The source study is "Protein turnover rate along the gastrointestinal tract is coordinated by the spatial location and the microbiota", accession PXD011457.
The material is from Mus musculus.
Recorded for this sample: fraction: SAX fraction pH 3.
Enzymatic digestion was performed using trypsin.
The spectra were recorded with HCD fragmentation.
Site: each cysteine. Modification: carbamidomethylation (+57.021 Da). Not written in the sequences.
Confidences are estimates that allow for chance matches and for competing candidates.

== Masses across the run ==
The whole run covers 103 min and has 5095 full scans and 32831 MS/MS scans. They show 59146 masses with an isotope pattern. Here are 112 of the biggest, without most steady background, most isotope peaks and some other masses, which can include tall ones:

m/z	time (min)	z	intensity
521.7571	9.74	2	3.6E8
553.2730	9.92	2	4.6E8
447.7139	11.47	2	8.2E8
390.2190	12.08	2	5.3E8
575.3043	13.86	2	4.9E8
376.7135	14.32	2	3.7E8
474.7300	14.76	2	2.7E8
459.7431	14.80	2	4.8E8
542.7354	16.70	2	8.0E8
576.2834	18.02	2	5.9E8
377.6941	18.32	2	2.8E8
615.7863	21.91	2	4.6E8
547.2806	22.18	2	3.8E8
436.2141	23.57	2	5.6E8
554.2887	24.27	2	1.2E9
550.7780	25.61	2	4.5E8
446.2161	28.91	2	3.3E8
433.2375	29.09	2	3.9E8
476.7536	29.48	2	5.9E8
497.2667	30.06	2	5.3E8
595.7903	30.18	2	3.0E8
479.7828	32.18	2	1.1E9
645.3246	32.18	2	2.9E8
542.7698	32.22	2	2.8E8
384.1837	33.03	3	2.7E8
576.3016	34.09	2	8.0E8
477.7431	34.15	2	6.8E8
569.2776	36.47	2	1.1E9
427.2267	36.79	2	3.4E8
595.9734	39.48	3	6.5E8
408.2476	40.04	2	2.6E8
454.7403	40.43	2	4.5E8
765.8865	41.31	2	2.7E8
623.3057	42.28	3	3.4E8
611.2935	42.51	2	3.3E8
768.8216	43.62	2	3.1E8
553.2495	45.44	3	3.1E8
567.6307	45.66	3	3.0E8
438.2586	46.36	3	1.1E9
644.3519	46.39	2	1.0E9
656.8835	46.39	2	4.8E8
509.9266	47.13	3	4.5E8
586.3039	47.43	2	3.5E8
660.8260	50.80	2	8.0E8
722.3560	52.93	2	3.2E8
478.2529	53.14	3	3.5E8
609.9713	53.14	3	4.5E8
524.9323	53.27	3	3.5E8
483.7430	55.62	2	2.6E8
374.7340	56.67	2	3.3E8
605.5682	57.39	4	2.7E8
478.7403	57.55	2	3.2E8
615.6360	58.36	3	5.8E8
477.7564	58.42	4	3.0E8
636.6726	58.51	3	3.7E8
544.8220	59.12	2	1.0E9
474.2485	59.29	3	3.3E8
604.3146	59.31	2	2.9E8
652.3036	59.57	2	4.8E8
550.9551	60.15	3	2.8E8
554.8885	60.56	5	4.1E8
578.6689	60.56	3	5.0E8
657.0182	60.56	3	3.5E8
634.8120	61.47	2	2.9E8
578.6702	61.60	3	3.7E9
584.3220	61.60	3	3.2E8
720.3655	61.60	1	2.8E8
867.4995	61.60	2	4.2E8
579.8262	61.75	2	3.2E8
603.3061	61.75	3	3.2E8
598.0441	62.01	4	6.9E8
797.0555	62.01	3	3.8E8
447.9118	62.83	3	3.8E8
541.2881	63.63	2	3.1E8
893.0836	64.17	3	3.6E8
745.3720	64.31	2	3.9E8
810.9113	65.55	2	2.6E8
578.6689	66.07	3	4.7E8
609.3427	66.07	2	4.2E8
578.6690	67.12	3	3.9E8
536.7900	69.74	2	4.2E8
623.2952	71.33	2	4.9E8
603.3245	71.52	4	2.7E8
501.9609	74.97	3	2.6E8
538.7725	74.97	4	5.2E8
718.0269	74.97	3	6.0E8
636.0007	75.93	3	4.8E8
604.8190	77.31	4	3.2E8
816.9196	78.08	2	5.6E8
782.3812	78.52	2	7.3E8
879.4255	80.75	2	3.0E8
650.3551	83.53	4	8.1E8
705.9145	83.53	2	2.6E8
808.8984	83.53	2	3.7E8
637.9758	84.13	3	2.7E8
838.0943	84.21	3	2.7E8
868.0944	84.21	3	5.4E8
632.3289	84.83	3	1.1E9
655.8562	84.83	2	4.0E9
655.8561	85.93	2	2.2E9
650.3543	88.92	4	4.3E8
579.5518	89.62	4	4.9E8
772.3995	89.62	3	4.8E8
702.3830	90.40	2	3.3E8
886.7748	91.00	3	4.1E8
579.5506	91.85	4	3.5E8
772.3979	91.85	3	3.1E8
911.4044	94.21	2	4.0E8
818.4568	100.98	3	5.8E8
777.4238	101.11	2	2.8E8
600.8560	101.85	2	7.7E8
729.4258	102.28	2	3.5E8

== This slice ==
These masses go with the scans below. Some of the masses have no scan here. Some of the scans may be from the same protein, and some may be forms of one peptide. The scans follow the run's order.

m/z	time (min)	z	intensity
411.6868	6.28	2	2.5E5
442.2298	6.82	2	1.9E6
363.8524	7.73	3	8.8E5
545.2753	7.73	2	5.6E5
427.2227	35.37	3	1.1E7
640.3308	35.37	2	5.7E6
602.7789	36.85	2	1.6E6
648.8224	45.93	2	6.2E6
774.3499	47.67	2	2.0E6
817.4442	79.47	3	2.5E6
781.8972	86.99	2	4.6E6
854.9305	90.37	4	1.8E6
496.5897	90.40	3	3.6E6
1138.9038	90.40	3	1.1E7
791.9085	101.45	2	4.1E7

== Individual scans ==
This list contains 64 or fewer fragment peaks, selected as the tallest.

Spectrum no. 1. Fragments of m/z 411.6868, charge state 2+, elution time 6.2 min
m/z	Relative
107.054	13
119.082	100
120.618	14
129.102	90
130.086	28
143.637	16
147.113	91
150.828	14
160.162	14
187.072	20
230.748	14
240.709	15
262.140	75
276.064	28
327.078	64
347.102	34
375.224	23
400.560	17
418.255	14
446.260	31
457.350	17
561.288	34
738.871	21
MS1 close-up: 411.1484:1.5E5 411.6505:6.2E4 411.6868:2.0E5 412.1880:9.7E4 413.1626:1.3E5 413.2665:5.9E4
Peak annotations: {"y1": 147.113, "y2": 262.140, "y3": 375.224, "y4": 446.260, "y5": 561.288, "y1-H2O": 129.102, "y1-NH3": 130.086, "internal-CDA": 347.102}
Putative peptide: TCDALDK
How sure: 0.99

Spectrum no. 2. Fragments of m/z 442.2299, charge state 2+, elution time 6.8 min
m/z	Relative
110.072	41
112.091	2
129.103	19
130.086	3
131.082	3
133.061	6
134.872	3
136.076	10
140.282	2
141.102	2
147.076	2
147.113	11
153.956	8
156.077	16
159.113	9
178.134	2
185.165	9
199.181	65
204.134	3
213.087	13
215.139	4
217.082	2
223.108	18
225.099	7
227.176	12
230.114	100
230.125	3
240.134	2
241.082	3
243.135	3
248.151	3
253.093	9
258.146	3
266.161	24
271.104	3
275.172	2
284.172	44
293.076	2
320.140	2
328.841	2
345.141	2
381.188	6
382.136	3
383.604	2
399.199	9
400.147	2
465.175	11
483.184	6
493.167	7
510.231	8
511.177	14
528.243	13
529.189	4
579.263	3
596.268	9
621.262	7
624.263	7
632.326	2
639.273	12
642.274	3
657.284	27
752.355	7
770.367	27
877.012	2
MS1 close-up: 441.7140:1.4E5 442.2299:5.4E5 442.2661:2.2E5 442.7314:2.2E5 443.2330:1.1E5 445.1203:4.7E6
Peak annotations: {"y1": 147.113, "y2": 284.172, "y3": 399.199, "y4": 528.243, "y5": 657.284, "y6": 770.367, "b2": 227.176, "y1-H2O": 129.103, "y1-NH3": 130.086, "y2-H2O": 266.161, "y3-H2O": 381.188, "y4-H2O": 510.231, "y5-H2O": 639.273, "y5-H2O(2+)": 320.140, "y6-H2O": 752.355, "a2": 199.181, "internal-LE-CO": 215.139, "internal-DH-CO": 225.099, "internal-LE": 243.135, "internal-DH": 253.093, "internal-EDH": 382.136, "internal-EEDH": 511.177, "imm(H)": 110.072}
Putative peptide: ILEEDHK
How sure: 0.99

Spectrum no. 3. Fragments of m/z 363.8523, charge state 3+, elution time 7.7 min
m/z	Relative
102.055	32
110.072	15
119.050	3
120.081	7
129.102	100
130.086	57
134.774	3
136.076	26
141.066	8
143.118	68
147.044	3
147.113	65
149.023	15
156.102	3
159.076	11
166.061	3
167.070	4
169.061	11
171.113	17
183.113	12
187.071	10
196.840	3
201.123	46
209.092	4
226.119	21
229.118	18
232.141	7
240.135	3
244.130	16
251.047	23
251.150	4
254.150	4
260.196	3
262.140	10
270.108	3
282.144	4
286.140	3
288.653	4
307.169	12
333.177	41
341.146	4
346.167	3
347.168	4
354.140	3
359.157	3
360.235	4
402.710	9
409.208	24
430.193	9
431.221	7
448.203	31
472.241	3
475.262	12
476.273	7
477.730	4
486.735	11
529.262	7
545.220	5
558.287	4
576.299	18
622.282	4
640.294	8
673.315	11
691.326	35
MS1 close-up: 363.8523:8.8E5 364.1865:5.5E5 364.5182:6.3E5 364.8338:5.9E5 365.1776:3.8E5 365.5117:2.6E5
Peak annotations: {"y1": 147.113, "y3": 333.177, "y4": 448.203, "y5": 576.299, "y5(2+)": 288.653, "y6": 691.326, "y6(2+)": 346.167, "y7(2+)": 402.710, "y8(2+)": 431.221, "b2": 229.118, "b3": 286.140, "y1-H2O": 129.102, "y1-NH3": 130.086, "y4-H2O": 430.193, "y5-H2O": 558.287, "y6-H2O": 673.315, "y9-H2O(2+)": 486.735, "a2": 201.123, "internal-DKD": 359.157, "internal-LDKD": 472.241, "imm(E)": 102.055}
Putative peptide: VEGLDKDGEK
How sure: 0.99

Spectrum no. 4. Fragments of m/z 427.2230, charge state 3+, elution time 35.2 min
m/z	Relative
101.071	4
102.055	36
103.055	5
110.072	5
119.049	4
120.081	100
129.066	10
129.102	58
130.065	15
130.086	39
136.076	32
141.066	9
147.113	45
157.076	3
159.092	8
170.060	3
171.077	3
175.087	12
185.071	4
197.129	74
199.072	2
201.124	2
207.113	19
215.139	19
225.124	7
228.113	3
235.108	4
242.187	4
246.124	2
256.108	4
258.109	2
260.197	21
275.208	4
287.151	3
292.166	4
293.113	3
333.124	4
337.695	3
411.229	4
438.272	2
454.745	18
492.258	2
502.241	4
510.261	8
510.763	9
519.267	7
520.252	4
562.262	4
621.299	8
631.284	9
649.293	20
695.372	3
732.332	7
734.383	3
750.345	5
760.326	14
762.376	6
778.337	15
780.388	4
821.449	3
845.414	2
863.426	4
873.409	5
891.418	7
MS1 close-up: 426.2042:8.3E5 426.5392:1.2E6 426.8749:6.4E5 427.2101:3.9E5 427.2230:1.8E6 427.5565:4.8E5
Peak annotations: {"y1": 147.113, "y2": 260.197, "y5(2+)": 337.695, "y6": 821.449, "y6(2+)": 411.229, "y7(2+)": 454.745, "y8(2+)": 519.267, "b6": 762.376, "b7": 891.418, "y1-H2O": 129.102, "y1-NH3": 130.086, "y2-H2O": 242.187, "y8-H2O(2+)": 510.261, "b2-H2O": 225.124, "b7-H2O": 873.409, "a1": 102.055, "a2": 215.139, "a6": 734.383, "a7": 863.426, "internal-SF-CO": 207.113, "internal-SF": 235.108, "internal-ESFR": 520.252, "internal-FREE": 562.262, "imm(F)": 120.081, "y8-H2O(2+) M+1": 510.763}
Putative peptide: ELESFREELK
How sure: 0.99

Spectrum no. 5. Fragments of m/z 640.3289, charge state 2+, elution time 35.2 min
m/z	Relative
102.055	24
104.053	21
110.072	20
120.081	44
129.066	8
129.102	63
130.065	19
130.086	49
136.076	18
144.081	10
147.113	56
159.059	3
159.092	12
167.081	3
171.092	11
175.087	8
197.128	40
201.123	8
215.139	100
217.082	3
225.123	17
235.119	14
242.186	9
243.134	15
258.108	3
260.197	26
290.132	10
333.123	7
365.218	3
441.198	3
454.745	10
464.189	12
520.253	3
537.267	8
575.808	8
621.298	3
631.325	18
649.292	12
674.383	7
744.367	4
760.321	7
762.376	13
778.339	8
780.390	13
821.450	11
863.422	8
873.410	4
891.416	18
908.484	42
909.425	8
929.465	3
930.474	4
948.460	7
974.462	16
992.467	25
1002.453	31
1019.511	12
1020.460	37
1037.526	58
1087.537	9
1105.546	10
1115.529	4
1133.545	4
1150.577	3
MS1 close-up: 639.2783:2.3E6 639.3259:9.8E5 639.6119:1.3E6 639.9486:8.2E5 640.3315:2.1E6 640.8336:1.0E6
Same neutral mass as scan 4, in a different charge state and at about the same time. Shared peaks include scan 4's b6, b7, y1, y2, y6 and y7(2+).
Peak annotations: {"y1": 147.113, "y2": 260.197, "y5": 674.383, "y6": 821.450, "y7": 908.484, "y7(2+)": 454.745, "y8": 1037.526, "y9(2+)": 575.808, "b2": 243.134, "b6": 762.376, "b7": 891.416, "b8": 1020.460, "b9": 1133.545, "y1-H2O": 129.102, "y1-NH3": 130.086, "y2-H2O": 242.186, "y8-H2O": 1019.511, "b2-H2O": 225.123, "b4-H2O": 441.198, "b6-H2O": 744.367, "b7-H2O": 873.410, "b8-H2O": 1002.453, "b9-H2O": 1115.529, "a1": 102.055, "a2": 215.139, "a7": 863.422, "a8": 992.467, "a9": 1105.546, "prec-H2O(2+)": 631.325, "internal-ES": 217.082, "internal-ESFR": 520.253, "imm(F)": 120.081}
Putative peptide: ELESFREELK
How sure: 0.99

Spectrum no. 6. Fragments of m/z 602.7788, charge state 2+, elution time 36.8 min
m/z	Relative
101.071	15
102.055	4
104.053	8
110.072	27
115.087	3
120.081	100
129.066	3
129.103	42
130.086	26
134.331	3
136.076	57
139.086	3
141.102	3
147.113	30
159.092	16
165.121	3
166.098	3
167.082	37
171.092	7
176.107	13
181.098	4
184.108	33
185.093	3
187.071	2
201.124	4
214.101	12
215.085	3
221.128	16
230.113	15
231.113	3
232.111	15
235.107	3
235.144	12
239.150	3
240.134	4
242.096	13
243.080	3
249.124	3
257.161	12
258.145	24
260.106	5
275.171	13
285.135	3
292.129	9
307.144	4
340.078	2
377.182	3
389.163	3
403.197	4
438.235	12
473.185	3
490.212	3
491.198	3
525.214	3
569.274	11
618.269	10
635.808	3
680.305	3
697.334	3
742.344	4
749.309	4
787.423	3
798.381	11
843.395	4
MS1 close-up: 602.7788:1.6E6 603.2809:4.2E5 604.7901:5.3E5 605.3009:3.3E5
Peak annotations: {"y1": 147.113, "y2": 275.171, "y3": 438.235, "y4": 569.274, "y5": 697.334, "y6": 798.381, "b2": 260.106, "y1-H2O": 129.103, "y1-NH3": 130.086, "y2-H2O": 257.161, "y2-NH3": 258.145, "y5-NH3": 680.305, "b2-H2O": 242.096, "b2-NH3": 243.080, "b3-H2O": 389.163, "b4-H2O": 490.212, "b4-NH3": 491.198, "b5-H2O": 618.269, "b6-H2O": 749.309, "a1": 101.071, "a2": 232.111, "internal-FT-CO": 221.128, "internal-TQ": 230.113, "internal-FT-H2O": 231.113, "internal-FT": 249.124, "internal-YQ": 292.129, "internal-FTQ": 377.182, "imm(M)": 104.053, "imm(F)": 120.081, "imm(Y)": 136.076}
Putative peptide: QMFTQMYQK
How sure: 0.99

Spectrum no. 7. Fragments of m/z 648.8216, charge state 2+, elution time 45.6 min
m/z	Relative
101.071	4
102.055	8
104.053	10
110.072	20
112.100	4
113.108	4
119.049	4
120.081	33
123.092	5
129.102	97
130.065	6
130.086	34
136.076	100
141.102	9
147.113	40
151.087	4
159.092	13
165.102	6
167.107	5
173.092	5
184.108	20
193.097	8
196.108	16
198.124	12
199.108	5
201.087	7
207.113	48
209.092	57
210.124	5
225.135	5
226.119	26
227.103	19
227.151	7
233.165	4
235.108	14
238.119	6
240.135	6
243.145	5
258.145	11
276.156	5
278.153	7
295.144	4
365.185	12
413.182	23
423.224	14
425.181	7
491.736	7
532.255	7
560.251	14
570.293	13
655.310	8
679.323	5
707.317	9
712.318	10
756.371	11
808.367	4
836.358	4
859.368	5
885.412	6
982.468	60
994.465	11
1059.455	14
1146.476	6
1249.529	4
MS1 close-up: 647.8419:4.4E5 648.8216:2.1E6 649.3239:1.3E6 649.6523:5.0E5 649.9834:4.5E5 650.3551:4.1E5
Peak annotations: none made
Putative peptide: unknown

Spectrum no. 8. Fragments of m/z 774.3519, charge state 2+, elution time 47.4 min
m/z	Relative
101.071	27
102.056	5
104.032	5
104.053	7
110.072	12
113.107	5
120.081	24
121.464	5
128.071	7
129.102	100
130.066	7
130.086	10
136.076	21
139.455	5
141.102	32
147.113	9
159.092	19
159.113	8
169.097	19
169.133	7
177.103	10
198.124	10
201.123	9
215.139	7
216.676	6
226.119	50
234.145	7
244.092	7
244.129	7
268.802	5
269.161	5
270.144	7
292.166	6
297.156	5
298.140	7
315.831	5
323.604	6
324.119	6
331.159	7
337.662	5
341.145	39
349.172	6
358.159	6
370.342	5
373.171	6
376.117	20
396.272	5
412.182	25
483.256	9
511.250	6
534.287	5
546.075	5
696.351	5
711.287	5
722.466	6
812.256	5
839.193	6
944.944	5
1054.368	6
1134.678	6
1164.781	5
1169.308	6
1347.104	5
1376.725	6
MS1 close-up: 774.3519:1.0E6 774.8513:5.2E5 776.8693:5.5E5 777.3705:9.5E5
Peak annotations: {"y2": 234.145, "y3": 349.172, "b2": 169.097, "b3": 297.156, "b4": 412.182, "b5": 511.250, "y3-H2O": 331.159, "a2": 141.102, "a3": 269.161, "a5": 483.256, "imm(Q)": 101.071, "imm(E)": 102.056, "imm(M)": 104.053}
Putative peptide: APQDVAMEDLEDKS
How sure: 0.70
Could also be: none of these [0.30]

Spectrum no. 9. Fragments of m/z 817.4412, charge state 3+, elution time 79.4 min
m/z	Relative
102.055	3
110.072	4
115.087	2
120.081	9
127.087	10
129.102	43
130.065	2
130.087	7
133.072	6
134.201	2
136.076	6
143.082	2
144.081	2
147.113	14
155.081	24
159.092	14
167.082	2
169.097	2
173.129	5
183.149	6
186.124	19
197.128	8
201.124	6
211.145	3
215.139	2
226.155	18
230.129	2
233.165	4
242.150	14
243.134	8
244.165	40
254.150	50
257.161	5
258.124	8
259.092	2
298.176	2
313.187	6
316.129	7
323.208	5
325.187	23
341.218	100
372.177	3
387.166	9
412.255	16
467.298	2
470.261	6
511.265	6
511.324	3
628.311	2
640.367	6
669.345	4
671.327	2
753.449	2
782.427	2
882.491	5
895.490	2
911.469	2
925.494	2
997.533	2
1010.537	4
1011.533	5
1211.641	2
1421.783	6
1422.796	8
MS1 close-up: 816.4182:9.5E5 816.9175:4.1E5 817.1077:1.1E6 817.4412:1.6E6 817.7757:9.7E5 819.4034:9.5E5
Peak annotations: {"y1": 147.113, "y2": 244.165, "y3": 341.218, "y4": 412.255, "y6": 640.367, "y1-H2O": 129.102, "y1-NH3": 130.087, "y2-H2O": 226.155, "y3-H2O": 323.208, "imm(E)": 102.055, "imm(H)": 110.072}
Putative peptide: TNQIGTVNDRLMHKLSVEAPPK via the M+2 peak
How sure: 0.85
Could also be: none of these [0.15]

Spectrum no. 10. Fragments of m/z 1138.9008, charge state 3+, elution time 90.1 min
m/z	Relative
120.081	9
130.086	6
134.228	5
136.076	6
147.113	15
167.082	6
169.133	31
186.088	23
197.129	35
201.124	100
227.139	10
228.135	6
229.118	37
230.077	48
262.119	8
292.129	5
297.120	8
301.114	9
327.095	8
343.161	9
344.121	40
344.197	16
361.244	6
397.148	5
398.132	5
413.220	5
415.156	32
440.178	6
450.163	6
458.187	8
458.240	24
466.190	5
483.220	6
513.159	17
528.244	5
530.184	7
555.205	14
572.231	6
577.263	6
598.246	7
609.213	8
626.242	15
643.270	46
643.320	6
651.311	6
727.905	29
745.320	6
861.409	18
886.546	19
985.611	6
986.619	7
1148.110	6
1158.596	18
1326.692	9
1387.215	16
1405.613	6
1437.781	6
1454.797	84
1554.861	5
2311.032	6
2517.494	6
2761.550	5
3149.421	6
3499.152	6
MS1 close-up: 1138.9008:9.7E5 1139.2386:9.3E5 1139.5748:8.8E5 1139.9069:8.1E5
Peak annotations: {"y1": 147.113, "y3": 361.244, "y8": 886.546, "y9": 985.611, "y13": 1454.797, "y13(2+)": 727.905, "b2": 229.118, "b3": 343.161, "b4": 458.187, "b5": 572.231, "b6": 643.270, "y1-NH3": 130.086, "y13-NH3": 1437.781, "b4-H2O": 440.178, "b5-NH3": 555.205, "b6-NH3": 626.242, "a2": 201.124, "internal-PV-CO": 169.133, "internal-NA": 186.088, "internal-PV": 197.129, "internal-IN": 228.135, "internal-ND": 230.077, "internal-FN": 262.119, "internal-YQ": 292.129, "internal-DNA": 301.114, "internal-NDN": 344.121, "internal-PVF": 344.197, "internal-NDNA": 415.156, "internal-PVFN": 458.240, "internal-PSTYQ": 577.263, "imm(F)": 120.081, "imm(Y)": 136.076}
Putative peptide: DINDNAPVFNPSTYQGQVPENEVNARIATLK
How sure: 0.90

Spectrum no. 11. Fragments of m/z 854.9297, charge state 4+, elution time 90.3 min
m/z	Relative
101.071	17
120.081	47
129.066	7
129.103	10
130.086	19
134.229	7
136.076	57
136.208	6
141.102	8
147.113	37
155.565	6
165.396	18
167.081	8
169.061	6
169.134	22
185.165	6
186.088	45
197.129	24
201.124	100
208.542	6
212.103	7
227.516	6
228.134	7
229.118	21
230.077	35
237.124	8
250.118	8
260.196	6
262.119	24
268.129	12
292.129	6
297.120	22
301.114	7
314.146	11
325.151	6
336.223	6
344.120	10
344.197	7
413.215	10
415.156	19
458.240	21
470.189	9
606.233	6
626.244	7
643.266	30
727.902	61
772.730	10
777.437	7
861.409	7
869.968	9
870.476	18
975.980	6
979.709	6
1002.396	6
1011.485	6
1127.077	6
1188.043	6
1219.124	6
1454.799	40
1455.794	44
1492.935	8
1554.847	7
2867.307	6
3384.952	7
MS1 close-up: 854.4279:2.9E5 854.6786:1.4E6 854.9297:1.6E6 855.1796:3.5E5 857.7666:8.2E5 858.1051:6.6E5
Peak annotations: {"y1": 147.113, "y2": 260.196, "y13": 1454.799, "y13(2+)": 727.902, "y14(2+)": 777.437, "y16(2+)": 869.968, "b2": 229.118, "b6": 643.266, "y1-H2O": 129.103, "y1-NH3": 130.086, "b3-H2O": 325.151, "b6-NH3": 626.244, "a2": 201.124, "internal-PV-CO": 169.134, "internal-NA": 186.088, "internal-PV": 197.129, "internal-NP": 212.103, "internal-IN": 228.134, "internal-ND": 230.077, "internal-FN": 262.119, "internal-YQ": 292.129, "internal-DNA": 301.114, "internal-QGQ": 314.146, "internal-NDN": 344.120, "internal-PVF": 344.197, "internal-QGQV": 413.215, "internal-NDNA": 415.156, "internal-PVFN": 458.240, "internal-PENE": 470.189, "imm(Q)": 101.071, "imm(F)": 120.081, "imm(Y)": 136.076, "y16(2+) M+1": 870.476, "y13 M+1": 1455.794}
Putative peptide: DINDNAPVFNPSTYQGQVPENEVNARIATLK via the M+2 peak
How sure: 0.55
Could also be: none of these [0.45]

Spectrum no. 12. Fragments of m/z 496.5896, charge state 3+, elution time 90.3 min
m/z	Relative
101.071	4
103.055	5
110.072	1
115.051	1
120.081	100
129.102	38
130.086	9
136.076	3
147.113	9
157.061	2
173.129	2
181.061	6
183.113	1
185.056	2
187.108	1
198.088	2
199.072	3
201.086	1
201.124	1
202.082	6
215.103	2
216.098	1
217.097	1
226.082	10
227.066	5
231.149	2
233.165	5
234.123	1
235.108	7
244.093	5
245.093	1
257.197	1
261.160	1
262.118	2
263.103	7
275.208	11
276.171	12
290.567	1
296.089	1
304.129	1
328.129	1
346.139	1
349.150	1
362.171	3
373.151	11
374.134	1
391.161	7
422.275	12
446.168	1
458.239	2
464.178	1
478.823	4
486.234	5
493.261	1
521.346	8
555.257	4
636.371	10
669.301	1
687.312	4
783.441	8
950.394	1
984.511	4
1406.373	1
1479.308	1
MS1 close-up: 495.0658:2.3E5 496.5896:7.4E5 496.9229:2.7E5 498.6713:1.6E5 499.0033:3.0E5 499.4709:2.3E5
Peak annotations: {"y1": 147.113, "y2": 275.208, "y3": 422.275, "y4": 521.346, "y5": 636.371, "y6": 783.441, "y8": 984.511, "b2": 244.093, "b3": 391.161, "y1-H2O": 129.102, "y1-NH3": 130.086, "y2-H2O": 257.197, "b2-H2O": 226.082, "b2-NH3": 227.066, "b3-H2O": 373.151, "b3-NH3": 374.134, "b4-H2O": 486.234, "b6-H2O": 687.312, "b8-NH3": 950.394, "a1": 101.071, "a2": 216.098, "internal-LS-CO": 173.129, "internal-LS-H2O": 183.113, "internal-DV-CO": 187.108, "internal-LS": 201.124, "internal-SN": 202.082, "internal-DV": 215.103, "internal-FL-CO": 233.165, "internal-NF-CO": 234.123, "internal-DF-CO": 235.108, "internal-FL": 261.160, "internal-NF": 262.118, "internal-DF": 263.103, "internal-FK": 276.171, "internal-SNF": 349.150, "internal-FDV": 362.171, "internal-SNFD": 464.178, "imm(F)": 120.081}
Putative peptide: QDFLSNFDVFKK
How sure: 0.99

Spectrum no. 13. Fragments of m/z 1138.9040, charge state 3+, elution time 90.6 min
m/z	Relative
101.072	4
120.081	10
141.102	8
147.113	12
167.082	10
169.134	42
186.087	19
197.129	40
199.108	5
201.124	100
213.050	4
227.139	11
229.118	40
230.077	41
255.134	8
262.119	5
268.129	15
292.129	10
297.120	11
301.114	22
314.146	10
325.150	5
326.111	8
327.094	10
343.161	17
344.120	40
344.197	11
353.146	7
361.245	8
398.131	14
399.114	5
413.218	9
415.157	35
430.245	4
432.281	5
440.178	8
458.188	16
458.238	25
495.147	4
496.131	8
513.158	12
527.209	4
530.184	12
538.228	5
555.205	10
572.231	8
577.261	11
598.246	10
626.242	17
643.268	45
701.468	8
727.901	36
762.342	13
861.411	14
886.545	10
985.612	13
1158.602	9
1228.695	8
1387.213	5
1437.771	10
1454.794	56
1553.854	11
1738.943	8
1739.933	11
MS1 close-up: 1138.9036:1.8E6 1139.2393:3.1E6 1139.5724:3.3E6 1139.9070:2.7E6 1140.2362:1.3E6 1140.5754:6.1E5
Same precursor as scan 10. Recurring here: that scan's b5, b6, y1, y3, y8, y9, y13 and y13(2+).
Peak annotations: {"y1": 147.113, "y3": 361.245, "y4": 432.281, "y6": 701.468, "y8": 886.545, "y9": 985.612, "y11": 1228.695, "y13": 1454.794, "y13(2+)": 727.901, "y14": 1553.854, "y16": 1738.943, "b2": 229.118, "b3": 343.161, "b4": 458.188, "b5": 572.231, "b6": 643.268, "y13-NH3": 1437.771, "b3-H2O": 325.150, "b4-H2O": 440.178, "b5-NH3": 555.205, "b6-NH3": 626.242, "a2": 201.124, "internal-PV-CO": 169.134, "internal-NA": 186.087, "internal-PV": 197.129, "internal-ND": 230.077, "internal-FN": 262.119, "internal-YQ": 292.129, "internal-DNA": 301.114, "internal-QGQ": 314.146, "internal-NDN": 344.120, "internal-PVF": 344.197, "internal-NDNA": 415.157, "internal-PVFN": 458.238, "internal-PSTYQ": 577.261, "imm(Q)": 101.072, "imm(F)": 120.081, "y16 M+1": 1739.933}
Putative peptide: DINDNAPVFNPSTYQGQVPENEVNARIATLK
How sure: 0.99

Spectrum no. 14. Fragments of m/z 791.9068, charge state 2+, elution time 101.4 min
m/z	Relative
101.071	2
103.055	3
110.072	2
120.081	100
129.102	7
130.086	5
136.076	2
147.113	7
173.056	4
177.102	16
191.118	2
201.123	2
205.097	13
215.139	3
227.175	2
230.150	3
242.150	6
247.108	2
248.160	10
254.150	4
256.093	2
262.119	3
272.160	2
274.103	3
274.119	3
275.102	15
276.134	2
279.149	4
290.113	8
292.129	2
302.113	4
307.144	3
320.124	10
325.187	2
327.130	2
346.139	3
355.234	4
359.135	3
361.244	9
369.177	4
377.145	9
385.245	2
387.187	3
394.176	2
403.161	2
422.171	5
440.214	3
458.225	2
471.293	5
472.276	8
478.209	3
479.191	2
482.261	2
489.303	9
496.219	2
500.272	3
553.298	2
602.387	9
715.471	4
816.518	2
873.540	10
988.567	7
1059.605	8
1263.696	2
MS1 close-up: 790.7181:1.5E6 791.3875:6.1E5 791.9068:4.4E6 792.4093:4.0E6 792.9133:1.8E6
Peak annotations: {"y1": 147.113, "y2": 248.160, "y3": 361.244, "y4": 489.303, "y5": 602.387, "y6": 715.471, "y7": 816.518, "y8": 873.540, "y9": 988.567, "y10": 1059.605, "y12": 1263.696, "b2": 173.056, "b3": 320.124, "b4": 377.145, "y1-H2O": 129.102, "y1-NH3": 130.086, "y2-H2O": 230.150, "y4-H2O": 471.293, "y4-NH3": 472.276, "b3-H2O": 302.113, "b4-H2O": 359.135, "a3": 292.129, "internal-GF-CO": 177.102, "internal-GF": 205.097, "internal-TL": 215.139, "internal-LL": 227.175, "internal-LQ": 242.150, "internal-GTL-H2O": 254.150, "internal-DGT-H2O": 256.093, "internal-GFG": 262.119, "internal-GTL": 272.160, "internal-DGT": 274.103, "internal-GFA": 276.134, "internal-LLQ": 355.234, "internal-GTLL": 385.245, "internal-DGTL": 387.187, "imm(Q)": 101.071, "imm(F)": 120.081}
Putative peptide: DGFGFADGTLLQLTK
How sure: 0.99

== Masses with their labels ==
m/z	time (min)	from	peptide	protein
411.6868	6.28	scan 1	TCDALDK	Galnt4
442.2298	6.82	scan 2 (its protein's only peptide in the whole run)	ILEEDHK	Eif4enif1 (rests on one peptide)
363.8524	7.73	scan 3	VEGLDKDGEK	Lrpap1
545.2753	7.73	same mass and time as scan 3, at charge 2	VEGLDKDGEK	Lrpap1
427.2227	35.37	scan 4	ELESFREELK	Lrpap1
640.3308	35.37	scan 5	ELESFREELK	Lrpap1
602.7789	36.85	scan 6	QMFTQMYQK	Anxa7
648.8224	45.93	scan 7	unknown	-
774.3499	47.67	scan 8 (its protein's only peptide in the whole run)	APQDVAMEDLEDKS (uncertain)	Uncharacterized protein C11orf98 homolog (Q9D937), if the peptide is right (rests on one peptide)
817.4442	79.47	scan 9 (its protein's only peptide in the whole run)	TNQIGTVNDRLMHKLSVEAPPK via the M+2 peak	Ist1 (rests on one peptide)
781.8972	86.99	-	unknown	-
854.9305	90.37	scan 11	DINDNAPVFNPSTYQGQVPENEVNARIATLK via the M+2 peak (uncertain)	Cdh1, if the peptide is right
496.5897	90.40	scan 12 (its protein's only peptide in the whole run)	QDFLSNFDVFKK	Slc5a8 (rests on one peptide)
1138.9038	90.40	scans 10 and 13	DINDNAPVFNPSTYQGQVPENEVNARIATLK	Cdh1
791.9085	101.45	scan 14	DGFGFADGTLLQLTK	Entpd5

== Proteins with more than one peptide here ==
- Scans 3, 4 and 5: 2 peptides of Alpha-2-macroglobulin receptor-associated protein (Lrpap1, P55302). These scans cover residues 101-110 and 276-285 of its 360 residues.